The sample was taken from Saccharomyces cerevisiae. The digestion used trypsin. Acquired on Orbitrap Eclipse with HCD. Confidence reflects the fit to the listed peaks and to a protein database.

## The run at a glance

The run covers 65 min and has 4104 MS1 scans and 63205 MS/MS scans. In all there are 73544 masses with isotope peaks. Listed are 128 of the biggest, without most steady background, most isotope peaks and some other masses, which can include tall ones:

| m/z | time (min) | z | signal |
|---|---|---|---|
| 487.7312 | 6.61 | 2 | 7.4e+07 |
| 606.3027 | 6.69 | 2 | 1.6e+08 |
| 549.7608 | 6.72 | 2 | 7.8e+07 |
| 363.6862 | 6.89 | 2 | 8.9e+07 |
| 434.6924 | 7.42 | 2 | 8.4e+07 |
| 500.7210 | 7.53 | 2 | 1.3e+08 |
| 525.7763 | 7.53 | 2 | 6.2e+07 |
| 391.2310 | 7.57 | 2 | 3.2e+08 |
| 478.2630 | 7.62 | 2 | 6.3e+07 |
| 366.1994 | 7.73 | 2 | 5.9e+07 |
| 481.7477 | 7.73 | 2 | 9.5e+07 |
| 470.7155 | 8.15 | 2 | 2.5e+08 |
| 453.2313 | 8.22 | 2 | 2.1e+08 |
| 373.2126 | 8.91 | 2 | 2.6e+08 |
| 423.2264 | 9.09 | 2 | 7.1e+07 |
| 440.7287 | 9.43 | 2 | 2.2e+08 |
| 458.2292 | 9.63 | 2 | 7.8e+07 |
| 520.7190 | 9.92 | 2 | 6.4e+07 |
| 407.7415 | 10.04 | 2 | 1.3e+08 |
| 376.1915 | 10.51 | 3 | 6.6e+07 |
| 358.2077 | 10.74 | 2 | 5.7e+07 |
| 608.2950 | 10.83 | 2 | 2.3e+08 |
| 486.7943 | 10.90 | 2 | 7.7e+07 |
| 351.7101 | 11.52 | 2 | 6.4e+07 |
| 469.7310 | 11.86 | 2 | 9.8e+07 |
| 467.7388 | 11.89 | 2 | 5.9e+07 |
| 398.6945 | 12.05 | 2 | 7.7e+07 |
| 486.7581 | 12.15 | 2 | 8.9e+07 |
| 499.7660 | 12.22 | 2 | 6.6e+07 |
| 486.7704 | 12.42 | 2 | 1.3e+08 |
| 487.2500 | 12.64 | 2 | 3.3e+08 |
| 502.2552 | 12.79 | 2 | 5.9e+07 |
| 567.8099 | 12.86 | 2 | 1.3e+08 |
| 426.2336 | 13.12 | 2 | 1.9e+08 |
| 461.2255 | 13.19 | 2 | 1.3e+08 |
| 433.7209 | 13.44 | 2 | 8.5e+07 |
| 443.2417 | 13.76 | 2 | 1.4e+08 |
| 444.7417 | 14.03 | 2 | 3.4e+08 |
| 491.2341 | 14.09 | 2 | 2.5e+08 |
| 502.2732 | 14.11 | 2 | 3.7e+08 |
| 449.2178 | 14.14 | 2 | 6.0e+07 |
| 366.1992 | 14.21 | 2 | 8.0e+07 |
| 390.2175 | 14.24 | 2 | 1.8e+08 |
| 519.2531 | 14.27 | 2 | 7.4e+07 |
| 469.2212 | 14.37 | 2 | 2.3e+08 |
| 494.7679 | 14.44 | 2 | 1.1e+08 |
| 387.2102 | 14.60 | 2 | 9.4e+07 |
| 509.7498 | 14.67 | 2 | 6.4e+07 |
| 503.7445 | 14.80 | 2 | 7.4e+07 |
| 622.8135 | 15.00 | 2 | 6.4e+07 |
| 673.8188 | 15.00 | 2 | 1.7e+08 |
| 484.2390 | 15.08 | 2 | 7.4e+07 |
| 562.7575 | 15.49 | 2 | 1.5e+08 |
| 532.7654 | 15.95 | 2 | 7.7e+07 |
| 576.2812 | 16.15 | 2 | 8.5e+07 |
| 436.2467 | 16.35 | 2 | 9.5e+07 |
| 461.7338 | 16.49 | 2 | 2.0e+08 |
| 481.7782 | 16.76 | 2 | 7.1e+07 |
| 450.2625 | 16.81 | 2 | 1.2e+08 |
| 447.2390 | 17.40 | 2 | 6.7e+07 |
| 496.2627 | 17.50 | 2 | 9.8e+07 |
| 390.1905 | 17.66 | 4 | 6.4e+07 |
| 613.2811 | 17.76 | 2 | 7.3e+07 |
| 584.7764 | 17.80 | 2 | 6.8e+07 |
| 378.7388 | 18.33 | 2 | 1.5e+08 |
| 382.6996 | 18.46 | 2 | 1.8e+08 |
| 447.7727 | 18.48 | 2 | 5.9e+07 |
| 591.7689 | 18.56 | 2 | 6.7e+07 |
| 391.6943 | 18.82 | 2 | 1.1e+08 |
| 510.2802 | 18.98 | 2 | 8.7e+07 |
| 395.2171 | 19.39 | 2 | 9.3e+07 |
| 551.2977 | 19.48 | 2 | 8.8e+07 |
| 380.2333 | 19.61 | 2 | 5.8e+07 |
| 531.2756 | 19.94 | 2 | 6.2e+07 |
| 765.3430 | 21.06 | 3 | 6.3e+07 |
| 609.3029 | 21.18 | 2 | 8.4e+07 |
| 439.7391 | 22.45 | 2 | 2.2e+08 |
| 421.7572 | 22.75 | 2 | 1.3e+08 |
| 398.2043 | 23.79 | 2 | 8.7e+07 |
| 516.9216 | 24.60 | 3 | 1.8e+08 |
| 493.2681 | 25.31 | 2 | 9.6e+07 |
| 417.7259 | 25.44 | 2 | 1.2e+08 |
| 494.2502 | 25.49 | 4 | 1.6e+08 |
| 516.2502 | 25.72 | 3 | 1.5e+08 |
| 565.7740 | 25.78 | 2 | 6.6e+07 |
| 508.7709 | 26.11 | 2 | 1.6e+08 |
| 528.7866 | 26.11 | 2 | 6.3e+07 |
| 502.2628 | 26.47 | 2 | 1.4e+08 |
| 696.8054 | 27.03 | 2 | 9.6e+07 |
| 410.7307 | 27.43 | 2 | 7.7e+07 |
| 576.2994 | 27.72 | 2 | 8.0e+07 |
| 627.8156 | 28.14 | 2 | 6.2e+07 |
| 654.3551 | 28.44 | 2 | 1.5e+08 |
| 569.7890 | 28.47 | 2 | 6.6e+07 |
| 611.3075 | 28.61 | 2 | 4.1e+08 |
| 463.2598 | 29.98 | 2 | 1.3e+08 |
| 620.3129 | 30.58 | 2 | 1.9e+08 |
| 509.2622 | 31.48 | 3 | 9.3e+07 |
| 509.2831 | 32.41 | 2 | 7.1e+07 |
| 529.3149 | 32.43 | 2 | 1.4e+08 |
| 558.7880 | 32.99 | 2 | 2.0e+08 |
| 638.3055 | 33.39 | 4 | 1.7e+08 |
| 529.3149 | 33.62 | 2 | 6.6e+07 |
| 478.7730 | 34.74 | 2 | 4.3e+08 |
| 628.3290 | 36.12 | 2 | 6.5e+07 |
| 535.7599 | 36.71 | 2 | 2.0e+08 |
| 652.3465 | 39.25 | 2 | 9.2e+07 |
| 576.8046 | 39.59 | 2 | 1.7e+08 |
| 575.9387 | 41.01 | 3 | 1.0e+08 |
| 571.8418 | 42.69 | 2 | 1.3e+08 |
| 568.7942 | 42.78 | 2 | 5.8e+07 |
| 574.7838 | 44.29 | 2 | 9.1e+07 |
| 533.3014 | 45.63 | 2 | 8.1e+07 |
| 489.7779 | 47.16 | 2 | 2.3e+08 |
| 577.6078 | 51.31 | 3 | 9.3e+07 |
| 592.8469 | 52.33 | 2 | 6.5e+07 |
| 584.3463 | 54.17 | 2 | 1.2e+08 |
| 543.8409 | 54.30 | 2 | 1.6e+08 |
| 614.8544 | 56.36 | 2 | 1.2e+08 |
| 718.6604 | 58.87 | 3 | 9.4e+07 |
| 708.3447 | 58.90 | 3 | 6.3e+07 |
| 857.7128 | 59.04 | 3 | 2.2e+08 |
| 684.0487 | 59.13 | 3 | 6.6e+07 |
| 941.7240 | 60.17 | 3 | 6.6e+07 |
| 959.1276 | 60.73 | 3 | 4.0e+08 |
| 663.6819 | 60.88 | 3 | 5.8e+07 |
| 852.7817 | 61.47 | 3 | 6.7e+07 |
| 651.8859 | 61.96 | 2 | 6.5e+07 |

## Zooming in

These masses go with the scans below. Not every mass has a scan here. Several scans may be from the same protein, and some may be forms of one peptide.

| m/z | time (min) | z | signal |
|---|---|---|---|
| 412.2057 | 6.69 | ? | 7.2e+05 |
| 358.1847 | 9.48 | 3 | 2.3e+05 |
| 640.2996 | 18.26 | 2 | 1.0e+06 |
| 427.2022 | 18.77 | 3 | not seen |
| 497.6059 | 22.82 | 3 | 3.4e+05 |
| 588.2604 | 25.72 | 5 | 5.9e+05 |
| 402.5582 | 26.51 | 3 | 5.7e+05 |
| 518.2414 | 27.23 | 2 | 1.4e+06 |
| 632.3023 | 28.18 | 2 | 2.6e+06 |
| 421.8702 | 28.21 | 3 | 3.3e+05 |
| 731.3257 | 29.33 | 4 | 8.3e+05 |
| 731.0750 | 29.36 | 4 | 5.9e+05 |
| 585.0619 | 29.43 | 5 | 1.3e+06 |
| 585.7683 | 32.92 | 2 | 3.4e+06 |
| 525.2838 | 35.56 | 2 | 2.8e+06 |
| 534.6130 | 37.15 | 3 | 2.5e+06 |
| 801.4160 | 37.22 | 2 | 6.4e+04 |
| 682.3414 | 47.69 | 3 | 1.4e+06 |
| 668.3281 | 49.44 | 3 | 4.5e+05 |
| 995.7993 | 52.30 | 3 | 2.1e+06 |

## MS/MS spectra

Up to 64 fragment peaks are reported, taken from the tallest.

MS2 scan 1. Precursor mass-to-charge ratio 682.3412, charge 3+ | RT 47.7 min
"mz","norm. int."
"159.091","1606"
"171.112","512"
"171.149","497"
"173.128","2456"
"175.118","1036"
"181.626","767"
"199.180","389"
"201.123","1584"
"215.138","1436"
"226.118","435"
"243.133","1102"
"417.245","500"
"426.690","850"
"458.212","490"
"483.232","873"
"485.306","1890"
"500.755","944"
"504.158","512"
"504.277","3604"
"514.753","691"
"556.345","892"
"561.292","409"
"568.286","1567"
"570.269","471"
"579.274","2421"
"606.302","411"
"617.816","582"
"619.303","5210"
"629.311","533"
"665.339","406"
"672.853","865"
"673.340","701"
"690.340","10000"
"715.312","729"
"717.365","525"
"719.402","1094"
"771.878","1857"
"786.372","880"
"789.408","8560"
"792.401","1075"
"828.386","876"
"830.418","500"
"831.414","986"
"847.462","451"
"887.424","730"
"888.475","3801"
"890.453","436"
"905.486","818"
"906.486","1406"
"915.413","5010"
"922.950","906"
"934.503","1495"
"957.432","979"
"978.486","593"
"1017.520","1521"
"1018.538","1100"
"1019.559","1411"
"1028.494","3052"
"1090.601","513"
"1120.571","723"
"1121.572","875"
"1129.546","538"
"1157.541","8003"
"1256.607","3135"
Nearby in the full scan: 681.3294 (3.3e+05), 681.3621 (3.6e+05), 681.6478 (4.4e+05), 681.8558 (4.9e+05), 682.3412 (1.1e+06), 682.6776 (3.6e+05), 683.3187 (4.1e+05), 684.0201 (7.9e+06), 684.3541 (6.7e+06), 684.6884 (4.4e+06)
Fragment ions:
690.34,y6
789.41,y7
1157.54,b10
619.30,y5
915.41,b8
888.48,y8
504.28,y4
1256.61,b11
1028.49,b9
173.13,a2
579.27,b10++
201.12,b2
1017.52,y9
215.14,int EL-CO
243.13,int EL
175.12,y1
922.95,y16++
786.37,b7
887.42,y15++
514.75,b9++
1129.55,a10
171.11,int VA
830.42,y14++
417.25,y3
458.21,b8++
570.27,b10-H2O++
Likeliest peptide: SLANREDELEVVADSIER
Assignment confidence: 0.99

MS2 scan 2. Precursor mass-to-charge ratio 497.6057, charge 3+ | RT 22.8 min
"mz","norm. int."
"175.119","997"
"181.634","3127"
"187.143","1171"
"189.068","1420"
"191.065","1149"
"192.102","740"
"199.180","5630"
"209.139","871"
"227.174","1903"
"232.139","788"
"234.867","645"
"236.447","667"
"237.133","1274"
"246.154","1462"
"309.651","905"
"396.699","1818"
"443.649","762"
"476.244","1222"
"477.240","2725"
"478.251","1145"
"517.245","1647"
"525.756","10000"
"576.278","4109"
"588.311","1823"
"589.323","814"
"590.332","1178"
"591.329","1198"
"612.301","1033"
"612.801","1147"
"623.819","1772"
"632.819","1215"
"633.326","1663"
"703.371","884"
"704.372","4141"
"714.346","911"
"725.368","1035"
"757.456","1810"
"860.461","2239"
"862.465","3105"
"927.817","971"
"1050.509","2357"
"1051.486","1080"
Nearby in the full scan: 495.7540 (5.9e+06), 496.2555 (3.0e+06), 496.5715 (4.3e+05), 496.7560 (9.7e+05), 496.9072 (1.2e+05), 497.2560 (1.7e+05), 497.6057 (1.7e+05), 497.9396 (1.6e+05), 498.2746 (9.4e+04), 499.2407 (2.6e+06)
Fragment ions:
525.76,y9++
199.18,a2
576.28,y10++
477.24,y8++
1050.51,y9
227.17,b2
588.31,y5
623.82,y11-H2O++
633.33,y11++ 13C
517.25,y9-NH3++
632.82,y11++
725.37,y6
175.12,y1
Likeliest peptide: IILTPNNHGELNR
Assignment confidence: 0.99

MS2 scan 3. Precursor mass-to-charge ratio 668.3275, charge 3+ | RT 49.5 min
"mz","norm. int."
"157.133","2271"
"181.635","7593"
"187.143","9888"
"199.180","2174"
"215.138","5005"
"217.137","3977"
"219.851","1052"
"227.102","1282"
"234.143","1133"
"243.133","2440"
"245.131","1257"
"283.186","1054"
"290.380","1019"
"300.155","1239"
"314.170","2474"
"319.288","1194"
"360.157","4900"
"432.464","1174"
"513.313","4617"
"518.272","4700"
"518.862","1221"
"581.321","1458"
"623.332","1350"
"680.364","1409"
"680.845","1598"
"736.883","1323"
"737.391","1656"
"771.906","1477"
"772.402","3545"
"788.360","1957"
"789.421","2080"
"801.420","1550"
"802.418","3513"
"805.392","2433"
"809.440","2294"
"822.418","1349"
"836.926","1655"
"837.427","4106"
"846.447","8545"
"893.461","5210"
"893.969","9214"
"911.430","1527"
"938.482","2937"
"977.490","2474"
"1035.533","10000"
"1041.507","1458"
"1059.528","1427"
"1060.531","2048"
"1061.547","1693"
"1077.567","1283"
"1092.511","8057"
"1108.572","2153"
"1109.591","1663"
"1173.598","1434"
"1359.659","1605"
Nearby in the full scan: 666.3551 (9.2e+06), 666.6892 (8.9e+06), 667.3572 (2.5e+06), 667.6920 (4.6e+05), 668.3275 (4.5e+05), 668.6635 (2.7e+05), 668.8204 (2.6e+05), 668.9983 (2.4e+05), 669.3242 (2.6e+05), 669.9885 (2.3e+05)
Fragment ions:
1035.53,y9
518.27,y9++
938.48,y8
809.44,y7
157.13,a2
788.36,b8-NH3
234.14,y2
Likeliest peptide: ALSGNSQFYPEEVTFVSK
Assignment confidence: 0.90

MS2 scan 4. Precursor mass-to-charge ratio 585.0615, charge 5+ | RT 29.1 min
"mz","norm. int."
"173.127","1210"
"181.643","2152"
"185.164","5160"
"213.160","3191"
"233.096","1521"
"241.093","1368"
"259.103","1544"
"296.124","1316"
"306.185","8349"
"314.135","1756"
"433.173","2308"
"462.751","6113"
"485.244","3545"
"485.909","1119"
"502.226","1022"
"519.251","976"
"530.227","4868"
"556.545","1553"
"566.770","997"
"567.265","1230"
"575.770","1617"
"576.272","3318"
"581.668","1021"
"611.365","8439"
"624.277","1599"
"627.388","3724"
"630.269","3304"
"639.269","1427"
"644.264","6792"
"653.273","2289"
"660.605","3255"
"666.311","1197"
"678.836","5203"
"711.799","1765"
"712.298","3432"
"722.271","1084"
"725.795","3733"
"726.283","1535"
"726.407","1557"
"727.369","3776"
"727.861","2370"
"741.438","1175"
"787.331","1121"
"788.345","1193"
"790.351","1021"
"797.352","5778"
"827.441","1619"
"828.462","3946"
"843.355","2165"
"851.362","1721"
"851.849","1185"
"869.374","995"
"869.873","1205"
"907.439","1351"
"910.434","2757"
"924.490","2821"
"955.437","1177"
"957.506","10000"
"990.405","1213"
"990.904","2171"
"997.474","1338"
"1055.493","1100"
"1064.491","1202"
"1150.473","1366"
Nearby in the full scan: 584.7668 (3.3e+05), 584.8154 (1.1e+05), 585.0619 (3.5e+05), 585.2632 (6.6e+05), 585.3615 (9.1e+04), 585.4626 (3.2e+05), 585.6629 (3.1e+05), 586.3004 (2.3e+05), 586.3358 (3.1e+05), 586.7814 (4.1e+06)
Fragment ions:
611.37,y5
306.19,y5++
644.26,b10-H2O++
462.75,y8++
678.84,y12++
530.23,int PPGYD
727.37,y13++
725.80,b11-H2O++
485.24,y13+++
712.30,b5
924.49,y8
433.17,int PGYD
653.27,b10++
990.90,b16-NH3++
314.14,int DPT
851.36,b14-H2O++
827.44,y7
726.41,y6
726.28,b11-NH3++
233.10,a2
1150.47,b9-H2O
296.12,int DPT-H2O
990.41,b16-H2O++
851.85,b14-NH3++
581.67,parent-NH3^5
Likeliest peptide: EMWQHGHFDHYPPGYDPTDPNRPK
Assignment confidence: 0.90

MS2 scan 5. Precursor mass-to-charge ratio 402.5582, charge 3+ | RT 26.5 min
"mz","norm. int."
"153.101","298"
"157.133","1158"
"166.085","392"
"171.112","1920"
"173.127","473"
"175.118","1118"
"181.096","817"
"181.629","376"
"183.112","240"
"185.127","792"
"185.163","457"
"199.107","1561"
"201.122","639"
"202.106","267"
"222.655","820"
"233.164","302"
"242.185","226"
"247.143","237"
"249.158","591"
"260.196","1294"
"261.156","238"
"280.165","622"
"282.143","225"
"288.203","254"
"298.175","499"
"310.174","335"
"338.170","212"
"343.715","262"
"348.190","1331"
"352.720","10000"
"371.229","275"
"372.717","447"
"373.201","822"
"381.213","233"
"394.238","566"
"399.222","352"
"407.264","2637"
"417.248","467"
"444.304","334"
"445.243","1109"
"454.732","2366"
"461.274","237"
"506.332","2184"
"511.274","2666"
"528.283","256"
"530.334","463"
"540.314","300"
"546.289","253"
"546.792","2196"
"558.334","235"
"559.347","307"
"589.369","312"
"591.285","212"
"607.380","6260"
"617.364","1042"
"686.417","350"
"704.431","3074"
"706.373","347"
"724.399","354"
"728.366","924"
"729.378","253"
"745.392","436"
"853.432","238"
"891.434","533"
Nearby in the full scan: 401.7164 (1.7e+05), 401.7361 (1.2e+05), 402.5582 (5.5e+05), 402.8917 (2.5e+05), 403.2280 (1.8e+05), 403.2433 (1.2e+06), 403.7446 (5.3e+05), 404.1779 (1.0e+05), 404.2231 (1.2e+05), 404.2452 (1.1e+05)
Fragment ions:
511.27,y8++
454.73,y7++
546.79,y9++
348.19,int ALY
157.13,a2
175.12,y1
728.37,y6-NH3
373.20,y6++
222.66,y3++
185.13,b2
280.17,y4++
891.43,y7-NH3
745.39,y6
444.30,y3
461.27,b4
Likeliest peptide: LALYGEDIRR
Assignment confidence: 0.99

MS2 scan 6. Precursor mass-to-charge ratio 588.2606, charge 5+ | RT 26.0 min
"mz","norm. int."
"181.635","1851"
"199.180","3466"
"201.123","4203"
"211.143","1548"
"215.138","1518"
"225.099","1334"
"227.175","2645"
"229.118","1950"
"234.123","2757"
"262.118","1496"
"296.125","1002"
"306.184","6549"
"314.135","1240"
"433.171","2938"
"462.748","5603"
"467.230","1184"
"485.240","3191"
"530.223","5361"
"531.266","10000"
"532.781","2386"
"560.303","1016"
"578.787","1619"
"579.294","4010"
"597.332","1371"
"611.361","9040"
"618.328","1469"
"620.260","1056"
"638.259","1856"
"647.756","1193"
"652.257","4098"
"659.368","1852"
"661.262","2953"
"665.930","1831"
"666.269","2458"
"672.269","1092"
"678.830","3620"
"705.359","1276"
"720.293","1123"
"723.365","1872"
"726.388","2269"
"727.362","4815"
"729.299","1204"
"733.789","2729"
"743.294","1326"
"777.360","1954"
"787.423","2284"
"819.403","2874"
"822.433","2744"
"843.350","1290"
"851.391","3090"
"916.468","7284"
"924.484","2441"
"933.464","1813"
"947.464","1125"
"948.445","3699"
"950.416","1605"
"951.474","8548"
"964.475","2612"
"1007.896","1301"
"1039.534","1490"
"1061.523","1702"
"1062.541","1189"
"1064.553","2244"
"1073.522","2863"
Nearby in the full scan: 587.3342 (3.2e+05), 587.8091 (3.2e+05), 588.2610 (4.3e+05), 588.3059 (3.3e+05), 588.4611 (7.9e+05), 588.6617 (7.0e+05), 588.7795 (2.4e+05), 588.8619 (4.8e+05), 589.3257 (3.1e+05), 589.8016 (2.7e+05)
Compared with scan 4, this peptide measures about 16.00 Da heavier. Shared peaks include scan 4's y5, y5++, y8, y8++, y12++, y13++ and y13+++. Shifted by that mass, divided by the ion's charge: scan 4's b10++ to 661.26.
Fragment ions:
611.36,y5
306.18,y5++
462.75,y8++
530.22,int PPGYD
727.36,y13++
652.26,b10-H2O++
678.83,y12++
485.24,y13+++
661.26,b10++
433.17,int PGYD
733.79,b11-H2O++
924.48,y8
726.39,y6
314.14,int DPT
296.13,int DPT-H2O
Likeliest peptide: EM[Oxidation]WQHGHFDHYPPGYDPTDPNRPK
Assignment confidence: 0.90

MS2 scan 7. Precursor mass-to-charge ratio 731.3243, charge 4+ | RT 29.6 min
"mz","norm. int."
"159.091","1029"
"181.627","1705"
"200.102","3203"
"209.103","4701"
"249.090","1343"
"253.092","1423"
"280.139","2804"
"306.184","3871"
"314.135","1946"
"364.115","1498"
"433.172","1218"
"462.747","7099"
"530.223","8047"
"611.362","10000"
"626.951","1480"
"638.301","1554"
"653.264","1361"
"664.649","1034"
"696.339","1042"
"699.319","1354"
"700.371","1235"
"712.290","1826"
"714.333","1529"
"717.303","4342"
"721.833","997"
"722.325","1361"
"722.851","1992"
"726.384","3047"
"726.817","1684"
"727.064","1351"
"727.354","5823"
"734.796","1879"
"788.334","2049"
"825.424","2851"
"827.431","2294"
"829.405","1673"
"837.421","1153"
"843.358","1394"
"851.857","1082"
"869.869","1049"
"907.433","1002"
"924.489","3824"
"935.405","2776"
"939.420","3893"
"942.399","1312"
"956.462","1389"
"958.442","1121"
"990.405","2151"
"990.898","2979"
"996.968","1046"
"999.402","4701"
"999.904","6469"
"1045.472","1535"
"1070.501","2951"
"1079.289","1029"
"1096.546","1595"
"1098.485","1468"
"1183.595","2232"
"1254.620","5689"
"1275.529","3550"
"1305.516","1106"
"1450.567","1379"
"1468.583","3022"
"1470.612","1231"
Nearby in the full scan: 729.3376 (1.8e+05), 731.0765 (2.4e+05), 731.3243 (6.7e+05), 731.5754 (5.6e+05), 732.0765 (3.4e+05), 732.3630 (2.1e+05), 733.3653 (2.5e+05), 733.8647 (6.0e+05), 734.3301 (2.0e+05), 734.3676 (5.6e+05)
Fragment ions:
611.36,y5
530.22,int PPGYD
462.75,y8++
999.90,b16++ 13C
727.35,y13++
999.40,b16++
306.18,y5++
924.49,y8
726.38,y6
1468.58,b11
990.90,b16-NH3++
827.43,y7
990.41,b16-H2O++
314.14,int DPT
734.80,b11++
712.29,b5
726.82,parent-NH3++++
1450.57,b11-H2O
653.26,b10++
727.06,parent-NH3++++ 13C
433.17,int PGYD
1305.52,b10
159.09,immonium W
Likeliest peptide: EMWQHGHFDHYPPGYDPTDPNRPK via the M+1 peak
Assignment confidence: 0.90

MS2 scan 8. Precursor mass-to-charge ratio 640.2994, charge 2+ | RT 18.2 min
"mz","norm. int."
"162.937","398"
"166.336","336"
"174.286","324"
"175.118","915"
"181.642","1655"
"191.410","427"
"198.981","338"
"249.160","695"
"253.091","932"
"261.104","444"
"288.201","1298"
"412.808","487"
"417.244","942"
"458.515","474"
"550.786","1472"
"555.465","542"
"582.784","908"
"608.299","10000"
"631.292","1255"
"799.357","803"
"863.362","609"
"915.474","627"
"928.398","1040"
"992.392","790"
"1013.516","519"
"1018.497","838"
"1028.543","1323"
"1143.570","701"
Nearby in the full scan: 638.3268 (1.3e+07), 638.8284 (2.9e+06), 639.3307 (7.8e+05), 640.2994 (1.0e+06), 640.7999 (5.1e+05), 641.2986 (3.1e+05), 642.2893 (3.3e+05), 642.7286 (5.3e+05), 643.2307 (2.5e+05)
Fragment ions:
608.30,parent-CH4SO++
550.79,y9-CH4SO++
288.20,y2
631.29,parent-H2O++
928.40,b8-CH4SO
417.24,y3
175.12,y1
582.78,y9++
799.36,b7-CH4SO
992.39,b8
Likeliest peptide: DRDTM[Oxidation]IDELR
Assignment confidence: 0.90

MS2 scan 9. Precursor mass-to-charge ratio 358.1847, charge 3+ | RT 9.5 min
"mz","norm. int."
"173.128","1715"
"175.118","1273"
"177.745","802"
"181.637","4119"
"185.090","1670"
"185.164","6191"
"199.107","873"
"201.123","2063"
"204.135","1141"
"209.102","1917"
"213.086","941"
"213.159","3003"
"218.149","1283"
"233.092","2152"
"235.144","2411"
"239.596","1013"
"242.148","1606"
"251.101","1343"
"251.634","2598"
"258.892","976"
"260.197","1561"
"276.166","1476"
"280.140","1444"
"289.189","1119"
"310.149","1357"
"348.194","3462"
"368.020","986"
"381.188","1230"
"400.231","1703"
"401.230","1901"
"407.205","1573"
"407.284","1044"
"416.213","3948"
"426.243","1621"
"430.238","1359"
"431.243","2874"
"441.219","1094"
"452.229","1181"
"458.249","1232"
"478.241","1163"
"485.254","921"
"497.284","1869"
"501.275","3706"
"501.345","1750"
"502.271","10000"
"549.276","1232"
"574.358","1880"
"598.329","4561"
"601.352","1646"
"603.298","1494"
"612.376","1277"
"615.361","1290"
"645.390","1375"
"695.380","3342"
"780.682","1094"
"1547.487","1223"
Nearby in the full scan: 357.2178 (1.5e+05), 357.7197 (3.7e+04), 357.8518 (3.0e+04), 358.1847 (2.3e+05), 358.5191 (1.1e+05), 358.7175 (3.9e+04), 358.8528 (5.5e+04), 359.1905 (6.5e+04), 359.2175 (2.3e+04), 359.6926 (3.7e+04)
Fragment ions:
598.33,y6
348.19,y7++
695.38,y7
235.14,a2
201.12,y2-NH3
497.28,y5
426.24,y4
407.21,int PTAH
280.14,int AHA
310.15,int TAH
218.15,y2
549.28,int PTAHAA
381.19,int TAHA
478.24,int PTAHA
289.19,y3
Likeliest peptide: VYDPTAHAAK
Assignment confidence: 0.99

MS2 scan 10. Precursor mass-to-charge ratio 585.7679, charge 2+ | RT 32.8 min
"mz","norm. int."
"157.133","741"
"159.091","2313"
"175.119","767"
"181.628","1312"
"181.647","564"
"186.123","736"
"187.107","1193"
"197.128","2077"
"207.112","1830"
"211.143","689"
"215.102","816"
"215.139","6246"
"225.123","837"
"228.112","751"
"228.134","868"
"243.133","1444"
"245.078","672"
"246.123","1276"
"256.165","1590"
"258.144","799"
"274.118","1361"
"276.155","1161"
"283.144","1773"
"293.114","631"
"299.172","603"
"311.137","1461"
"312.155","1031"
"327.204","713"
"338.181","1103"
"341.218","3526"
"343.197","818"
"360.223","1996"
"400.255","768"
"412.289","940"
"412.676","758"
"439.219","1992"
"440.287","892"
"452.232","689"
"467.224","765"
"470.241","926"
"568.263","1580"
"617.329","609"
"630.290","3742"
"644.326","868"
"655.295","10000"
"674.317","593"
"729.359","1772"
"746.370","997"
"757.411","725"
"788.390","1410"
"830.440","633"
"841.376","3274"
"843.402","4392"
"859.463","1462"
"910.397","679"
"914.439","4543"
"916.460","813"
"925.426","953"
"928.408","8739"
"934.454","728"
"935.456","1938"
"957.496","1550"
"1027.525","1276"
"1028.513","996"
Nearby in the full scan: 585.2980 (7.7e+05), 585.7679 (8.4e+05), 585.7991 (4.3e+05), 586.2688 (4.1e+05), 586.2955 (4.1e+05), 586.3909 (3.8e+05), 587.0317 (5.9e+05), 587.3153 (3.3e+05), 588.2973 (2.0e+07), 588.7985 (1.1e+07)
Fragment ions:
655.30,y5
928.41,y7
215.14,a2
841.38,y6
159.09,immonium W
439.22,y3
568.26,y4
243.13,b2
276.16,y2
312.16,b3-H2O
225.12,b2-H2O
258.14,y2-H2O
412.68,y6-NH3++
910.40,y7-H2O
Likeliest peptide: ELSWSEYEK
Assignment confidence: 0.99

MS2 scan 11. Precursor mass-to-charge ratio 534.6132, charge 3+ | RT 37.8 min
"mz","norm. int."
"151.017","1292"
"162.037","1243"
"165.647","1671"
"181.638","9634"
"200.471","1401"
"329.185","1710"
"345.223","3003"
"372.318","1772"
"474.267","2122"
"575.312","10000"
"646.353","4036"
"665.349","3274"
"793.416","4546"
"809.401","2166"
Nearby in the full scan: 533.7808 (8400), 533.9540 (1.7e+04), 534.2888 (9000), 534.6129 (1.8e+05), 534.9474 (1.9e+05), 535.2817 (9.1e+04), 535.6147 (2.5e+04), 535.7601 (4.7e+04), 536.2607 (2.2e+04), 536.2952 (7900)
Fragment ions:
575.31,y5
793.42,b7
646.35,y6
665.35,b6
345.22,y3
809.40,y7
474.27,y4
Likeliest peptide: TALHLEQYATEGLR
Assignment confidence: 0.90

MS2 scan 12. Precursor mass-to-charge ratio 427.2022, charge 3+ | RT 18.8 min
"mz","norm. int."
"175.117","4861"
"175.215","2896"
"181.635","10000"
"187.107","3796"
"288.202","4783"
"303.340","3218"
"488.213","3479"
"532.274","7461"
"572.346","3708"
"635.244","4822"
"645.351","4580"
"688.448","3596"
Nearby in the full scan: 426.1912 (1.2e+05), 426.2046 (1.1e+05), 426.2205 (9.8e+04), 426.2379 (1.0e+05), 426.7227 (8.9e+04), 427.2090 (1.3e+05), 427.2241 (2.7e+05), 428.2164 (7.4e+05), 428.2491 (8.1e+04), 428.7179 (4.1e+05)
Fragment ions:
532.27,y4
175.12,y1
635.24,b5
288.20,y2
645.35,y5
488.21,b4
Likeliest peptide: DRDTM[Oxidation]IDELR
Assignment confidence: 0.99

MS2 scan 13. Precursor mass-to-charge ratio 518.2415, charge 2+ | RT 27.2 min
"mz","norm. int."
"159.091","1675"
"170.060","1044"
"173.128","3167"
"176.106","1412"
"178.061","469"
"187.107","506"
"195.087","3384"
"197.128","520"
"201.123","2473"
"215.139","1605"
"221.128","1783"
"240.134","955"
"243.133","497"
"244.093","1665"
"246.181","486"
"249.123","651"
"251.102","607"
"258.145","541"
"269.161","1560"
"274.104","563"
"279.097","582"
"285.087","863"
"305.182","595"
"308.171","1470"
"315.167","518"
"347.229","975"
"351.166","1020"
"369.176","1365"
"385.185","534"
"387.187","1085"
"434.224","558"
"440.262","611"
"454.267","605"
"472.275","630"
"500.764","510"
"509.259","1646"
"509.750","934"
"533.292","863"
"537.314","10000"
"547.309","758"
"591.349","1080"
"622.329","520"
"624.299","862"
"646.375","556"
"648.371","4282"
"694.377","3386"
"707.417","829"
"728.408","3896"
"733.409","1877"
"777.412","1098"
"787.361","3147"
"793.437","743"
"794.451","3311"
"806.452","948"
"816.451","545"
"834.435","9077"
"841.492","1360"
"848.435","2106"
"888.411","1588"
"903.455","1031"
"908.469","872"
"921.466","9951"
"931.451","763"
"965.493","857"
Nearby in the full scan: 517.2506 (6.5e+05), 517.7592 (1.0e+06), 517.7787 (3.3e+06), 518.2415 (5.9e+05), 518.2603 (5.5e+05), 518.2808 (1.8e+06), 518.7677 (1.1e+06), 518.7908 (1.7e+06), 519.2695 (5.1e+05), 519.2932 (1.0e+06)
Fragment ions:
787.36,y6
221.13,a2
888.41,y7
624.30,y5
249.12,b2
258.15,y2-NH3
385.19,y6-H2O++
Likeliest peptide: FTYDSFQK
Assignment confidence: 0.90
Probably co-isolated: LSGEGPFTVK (2+, m/z 517.78): b2 201.12, y2 246.18, y3 347.23, b4 387.19, y5 591.35, y6 648.37, y7 777.41, y8 834.44, y9 921.47

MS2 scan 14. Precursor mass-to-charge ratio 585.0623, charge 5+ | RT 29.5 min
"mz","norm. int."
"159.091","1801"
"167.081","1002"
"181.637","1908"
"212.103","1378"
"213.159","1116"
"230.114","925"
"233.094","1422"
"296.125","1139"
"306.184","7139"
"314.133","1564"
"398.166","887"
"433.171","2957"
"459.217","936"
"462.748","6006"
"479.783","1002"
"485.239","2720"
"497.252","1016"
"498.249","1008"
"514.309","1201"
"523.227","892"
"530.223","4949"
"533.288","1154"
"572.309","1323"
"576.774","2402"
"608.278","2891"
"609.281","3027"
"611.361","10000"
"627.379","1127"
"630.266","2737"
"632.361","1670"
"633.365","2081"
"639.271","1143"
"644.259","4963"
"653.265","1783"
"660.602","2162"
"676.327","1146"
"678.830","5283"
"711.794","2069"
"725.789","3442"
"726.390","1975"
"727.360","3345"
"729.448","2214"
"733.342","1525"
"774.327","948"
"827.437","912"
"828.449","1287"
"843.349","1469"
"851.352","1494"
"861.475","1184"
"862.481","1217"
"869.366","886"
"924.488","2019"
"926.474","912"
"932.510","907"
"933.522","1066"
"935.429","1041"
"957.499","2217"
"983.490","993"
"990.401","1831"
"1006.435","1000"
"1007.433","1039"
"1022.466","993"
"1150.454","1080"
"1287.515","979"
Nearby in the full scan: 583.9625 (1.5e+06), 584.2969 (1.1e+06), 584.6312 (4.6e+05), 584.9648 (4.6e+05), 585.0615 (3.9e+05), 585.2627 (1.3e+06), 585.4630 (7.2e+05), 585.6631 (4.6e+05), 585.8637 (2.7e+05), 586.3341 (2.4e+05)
Same precursor as scan 4 and at about the same time. Recurring here: scan 4's y5++, y6, y7, y8, y8++, y12++, y13++ and y13+++.
Fragment ions:
611.36,y5
306.18,y5++
462.75,y8++
678.83,y12++
644.26,b10-H2O++
530.22,int PPGYD
725.79,b11-H2O++
727.36,y13++
433.17,int PGYD
485.24,y13+++
924.49,y8
726.39,y6
990.40,b16-H2O++
159.09,immonium W
653.27,b10++
314.13,int DPT
851.35,b14-H2O++
233.09,a2
212.10,int PN
514.31,y4
296.13,int DPT-H2O
1150.45,b9-H2O
1287.52,b10-H2O
827.44,y7
Likeliest peptide: EMWQHGHFDHYPPGYDPTDPNRPK
Assignment confidence: 0.90

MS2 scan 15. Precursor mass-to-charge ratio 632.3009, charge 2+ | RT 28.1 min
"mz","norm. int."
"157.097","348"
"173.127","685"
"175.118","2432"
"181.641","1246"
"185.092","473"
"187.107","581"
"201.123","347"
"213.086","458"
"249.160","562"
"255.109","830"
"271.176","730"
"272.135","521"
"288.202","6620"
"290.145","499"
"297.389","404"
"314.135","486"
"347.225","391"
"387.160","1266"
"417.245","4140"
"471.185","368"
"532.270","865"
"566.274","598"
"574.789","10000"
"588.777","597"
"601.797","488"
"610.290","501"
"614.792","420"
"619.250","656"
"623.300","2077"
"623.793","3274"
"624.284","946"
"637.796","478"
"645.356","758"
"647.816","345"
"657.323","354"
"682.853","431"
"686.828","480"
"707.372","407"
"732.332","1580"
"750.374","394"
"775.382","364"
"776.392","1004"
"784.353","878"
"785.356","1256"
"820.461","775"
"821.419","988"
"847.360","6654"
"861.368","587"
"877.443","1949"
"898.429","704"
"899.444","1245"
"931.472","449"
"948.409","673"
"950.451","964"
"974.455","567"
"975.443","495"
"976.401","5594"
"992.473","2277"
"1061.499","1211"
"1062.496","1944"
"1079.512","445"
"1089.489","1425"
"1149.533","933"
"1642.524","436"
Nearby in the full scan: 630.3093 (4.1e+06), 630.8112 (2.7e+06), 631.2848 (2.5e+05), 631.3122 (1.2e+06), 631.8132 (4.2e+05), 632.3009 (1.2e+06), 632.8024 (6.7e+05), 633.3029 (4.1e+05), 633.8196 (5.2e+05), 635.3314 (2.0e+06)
Against scan 8, the neutral mass is about 16.00 Da lighter. The peaks in common include that scan's y1, y2 and y3. Moved by the same mass, divided by the ion's charge: scan 8's b8 to 976.40, y9++ to 574.79.
Fragment ions:
574.79,y9++
847.36,b7
288.20,y2
976.40,b8
417.25,y3
623.79,parent-NH3++
175.12,y1
992.47,y8
623.30,parent-H2O++
877.44,y7
732.33,b6
1089.49,b9
387.16,b3
776.39,y6
532.27,y4
255.11,b2-NH3
645.36,y5
271.18,y2-NH3
948.41,a8
619.25,b5
566.27,y9-NH3++
974.46,y8-H2O
272.14,b2
975.44,y8-NH3
471.19,b4-NH3
Likeliest peptide: DRDTMIDELR
Assignment confidence: 0.99

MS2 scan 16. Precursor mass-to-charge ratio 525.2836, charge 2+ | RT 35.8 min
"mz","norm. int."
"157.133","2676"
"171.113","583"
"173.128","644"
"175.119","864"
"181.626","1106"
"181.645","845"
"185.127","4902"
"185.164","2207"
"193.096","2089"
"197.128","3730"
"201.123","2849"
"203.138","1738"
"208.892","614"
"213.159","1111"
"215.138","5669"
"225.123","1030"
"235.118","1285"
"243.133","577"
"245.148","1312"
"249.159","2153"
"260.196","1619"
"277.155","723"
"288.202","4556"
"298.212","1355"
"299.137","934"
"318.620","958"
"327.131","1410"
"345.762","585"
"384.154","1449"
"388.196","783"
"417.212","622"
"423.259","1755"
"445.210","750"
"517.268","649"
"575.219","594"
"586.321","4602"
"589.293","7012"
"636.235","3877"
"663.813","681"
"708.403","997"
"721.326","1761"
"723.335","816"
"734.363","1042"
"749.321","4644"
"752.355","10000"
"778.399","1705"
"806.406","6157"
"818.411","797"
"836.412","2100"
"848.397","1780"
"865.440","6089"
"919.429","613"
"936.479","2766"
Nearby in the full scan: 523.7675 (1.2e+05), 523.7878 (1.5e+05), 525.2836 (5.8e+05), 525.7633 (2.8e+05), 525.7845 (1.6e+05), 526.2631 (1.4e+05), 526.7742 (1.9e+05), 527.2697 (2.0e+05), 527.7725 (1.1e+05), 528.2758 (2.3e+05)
Compared with scan 5, this peptide measures about 156.10 Da lighter. Shared peaks include scan 5's b2 and y1. Moved by the same mass: that scan's y3 to 288.20 (y2 here), y6 to 589.29 (y5 here).
Fragment ions:
752.36,y6
589.29,y5
865.44,y7
185.13,b2
288.20,y2
936.48,y8
157.13,a2
298.21,b3
175.12,y1
Likeliest peptide: LALYGEDIR
Assignment confidence: 0.99

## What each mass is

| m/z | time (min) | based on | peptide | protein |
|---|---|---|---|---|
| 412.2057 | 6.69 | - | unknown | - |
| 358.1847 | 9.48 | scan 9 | VYDPTAHAAK | BDH2 |
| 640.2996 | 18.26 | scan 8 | DRDTM[Oxidation]IDELR | DNF1 |
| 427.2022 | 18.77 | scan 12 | DRDTM[Oxidation]IDELR | DNF1 |
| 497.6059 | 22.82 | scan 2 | IILTPNNHGELNR | BDH2 |
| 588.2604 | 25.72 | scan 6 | EM[Oxidation]WQHGHFDHYPPGYDPTDPNRPK | DNF1 |
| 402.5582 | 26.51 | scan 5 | LALYGEDIRR | DNF1 |
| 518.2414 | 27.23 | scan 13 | FTYDSFQK | DNF1 |
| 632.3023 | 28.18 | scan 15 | DRDTMIDELR | DNF1 |
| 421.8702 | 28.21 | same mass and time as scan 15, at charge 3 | DRDTMIDELR | DNF1 |
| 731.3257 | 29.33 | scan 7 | EMWQHGHFDHYPPGYDPTDPNRPK via the M+1 peak | DNF1 |
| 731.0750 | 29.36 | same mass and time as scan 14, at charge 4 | EMWQHGHFDHYPPGYDPTDPNRPK | DNF1 |
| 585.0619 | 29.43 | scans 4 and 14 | EMWQHGHFDHYPPGYDPTDPNRPK | DNF1 |
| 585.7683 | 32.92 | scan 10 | ELSWSEYEK | DNF1 |
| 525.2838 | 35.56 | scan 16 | LALYGEDIR | DNF1 |
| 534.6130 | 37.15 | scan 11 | TALHLEQYATEGLR | DNF1 |
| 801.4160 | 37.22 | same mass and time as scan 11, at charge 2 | TALHLEQYATEGLR | DNF1 |
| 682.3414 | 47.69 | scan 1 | SLANREDELEVVADSIER | DNF1 |
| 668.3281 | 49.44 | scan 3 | ALSGNSQFYPEEVTFVSK | DNF1 |
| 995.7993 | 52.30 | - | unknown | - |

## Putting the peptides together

- Scans 1, 3, 4, 5, 6, 7, 8, 10, 11, 12, 13, 14, 15 and 16: 9 peptides of Phospholipid-transporting ATPase DNF1 (DNF1, P32660). These scans cover residues 722-749, 896-909, 917-925, 936-953, 1079-1088, 1394-1401 and 1413-1436 of its 1571 residues.
- Scans 2 and 9: 2 peptides of Probable diacetyl reductase [(R)-acetoin forming] 2 (BDH2, P39713). These scans cover residues 237-246 and 372-384 of its 417 residues.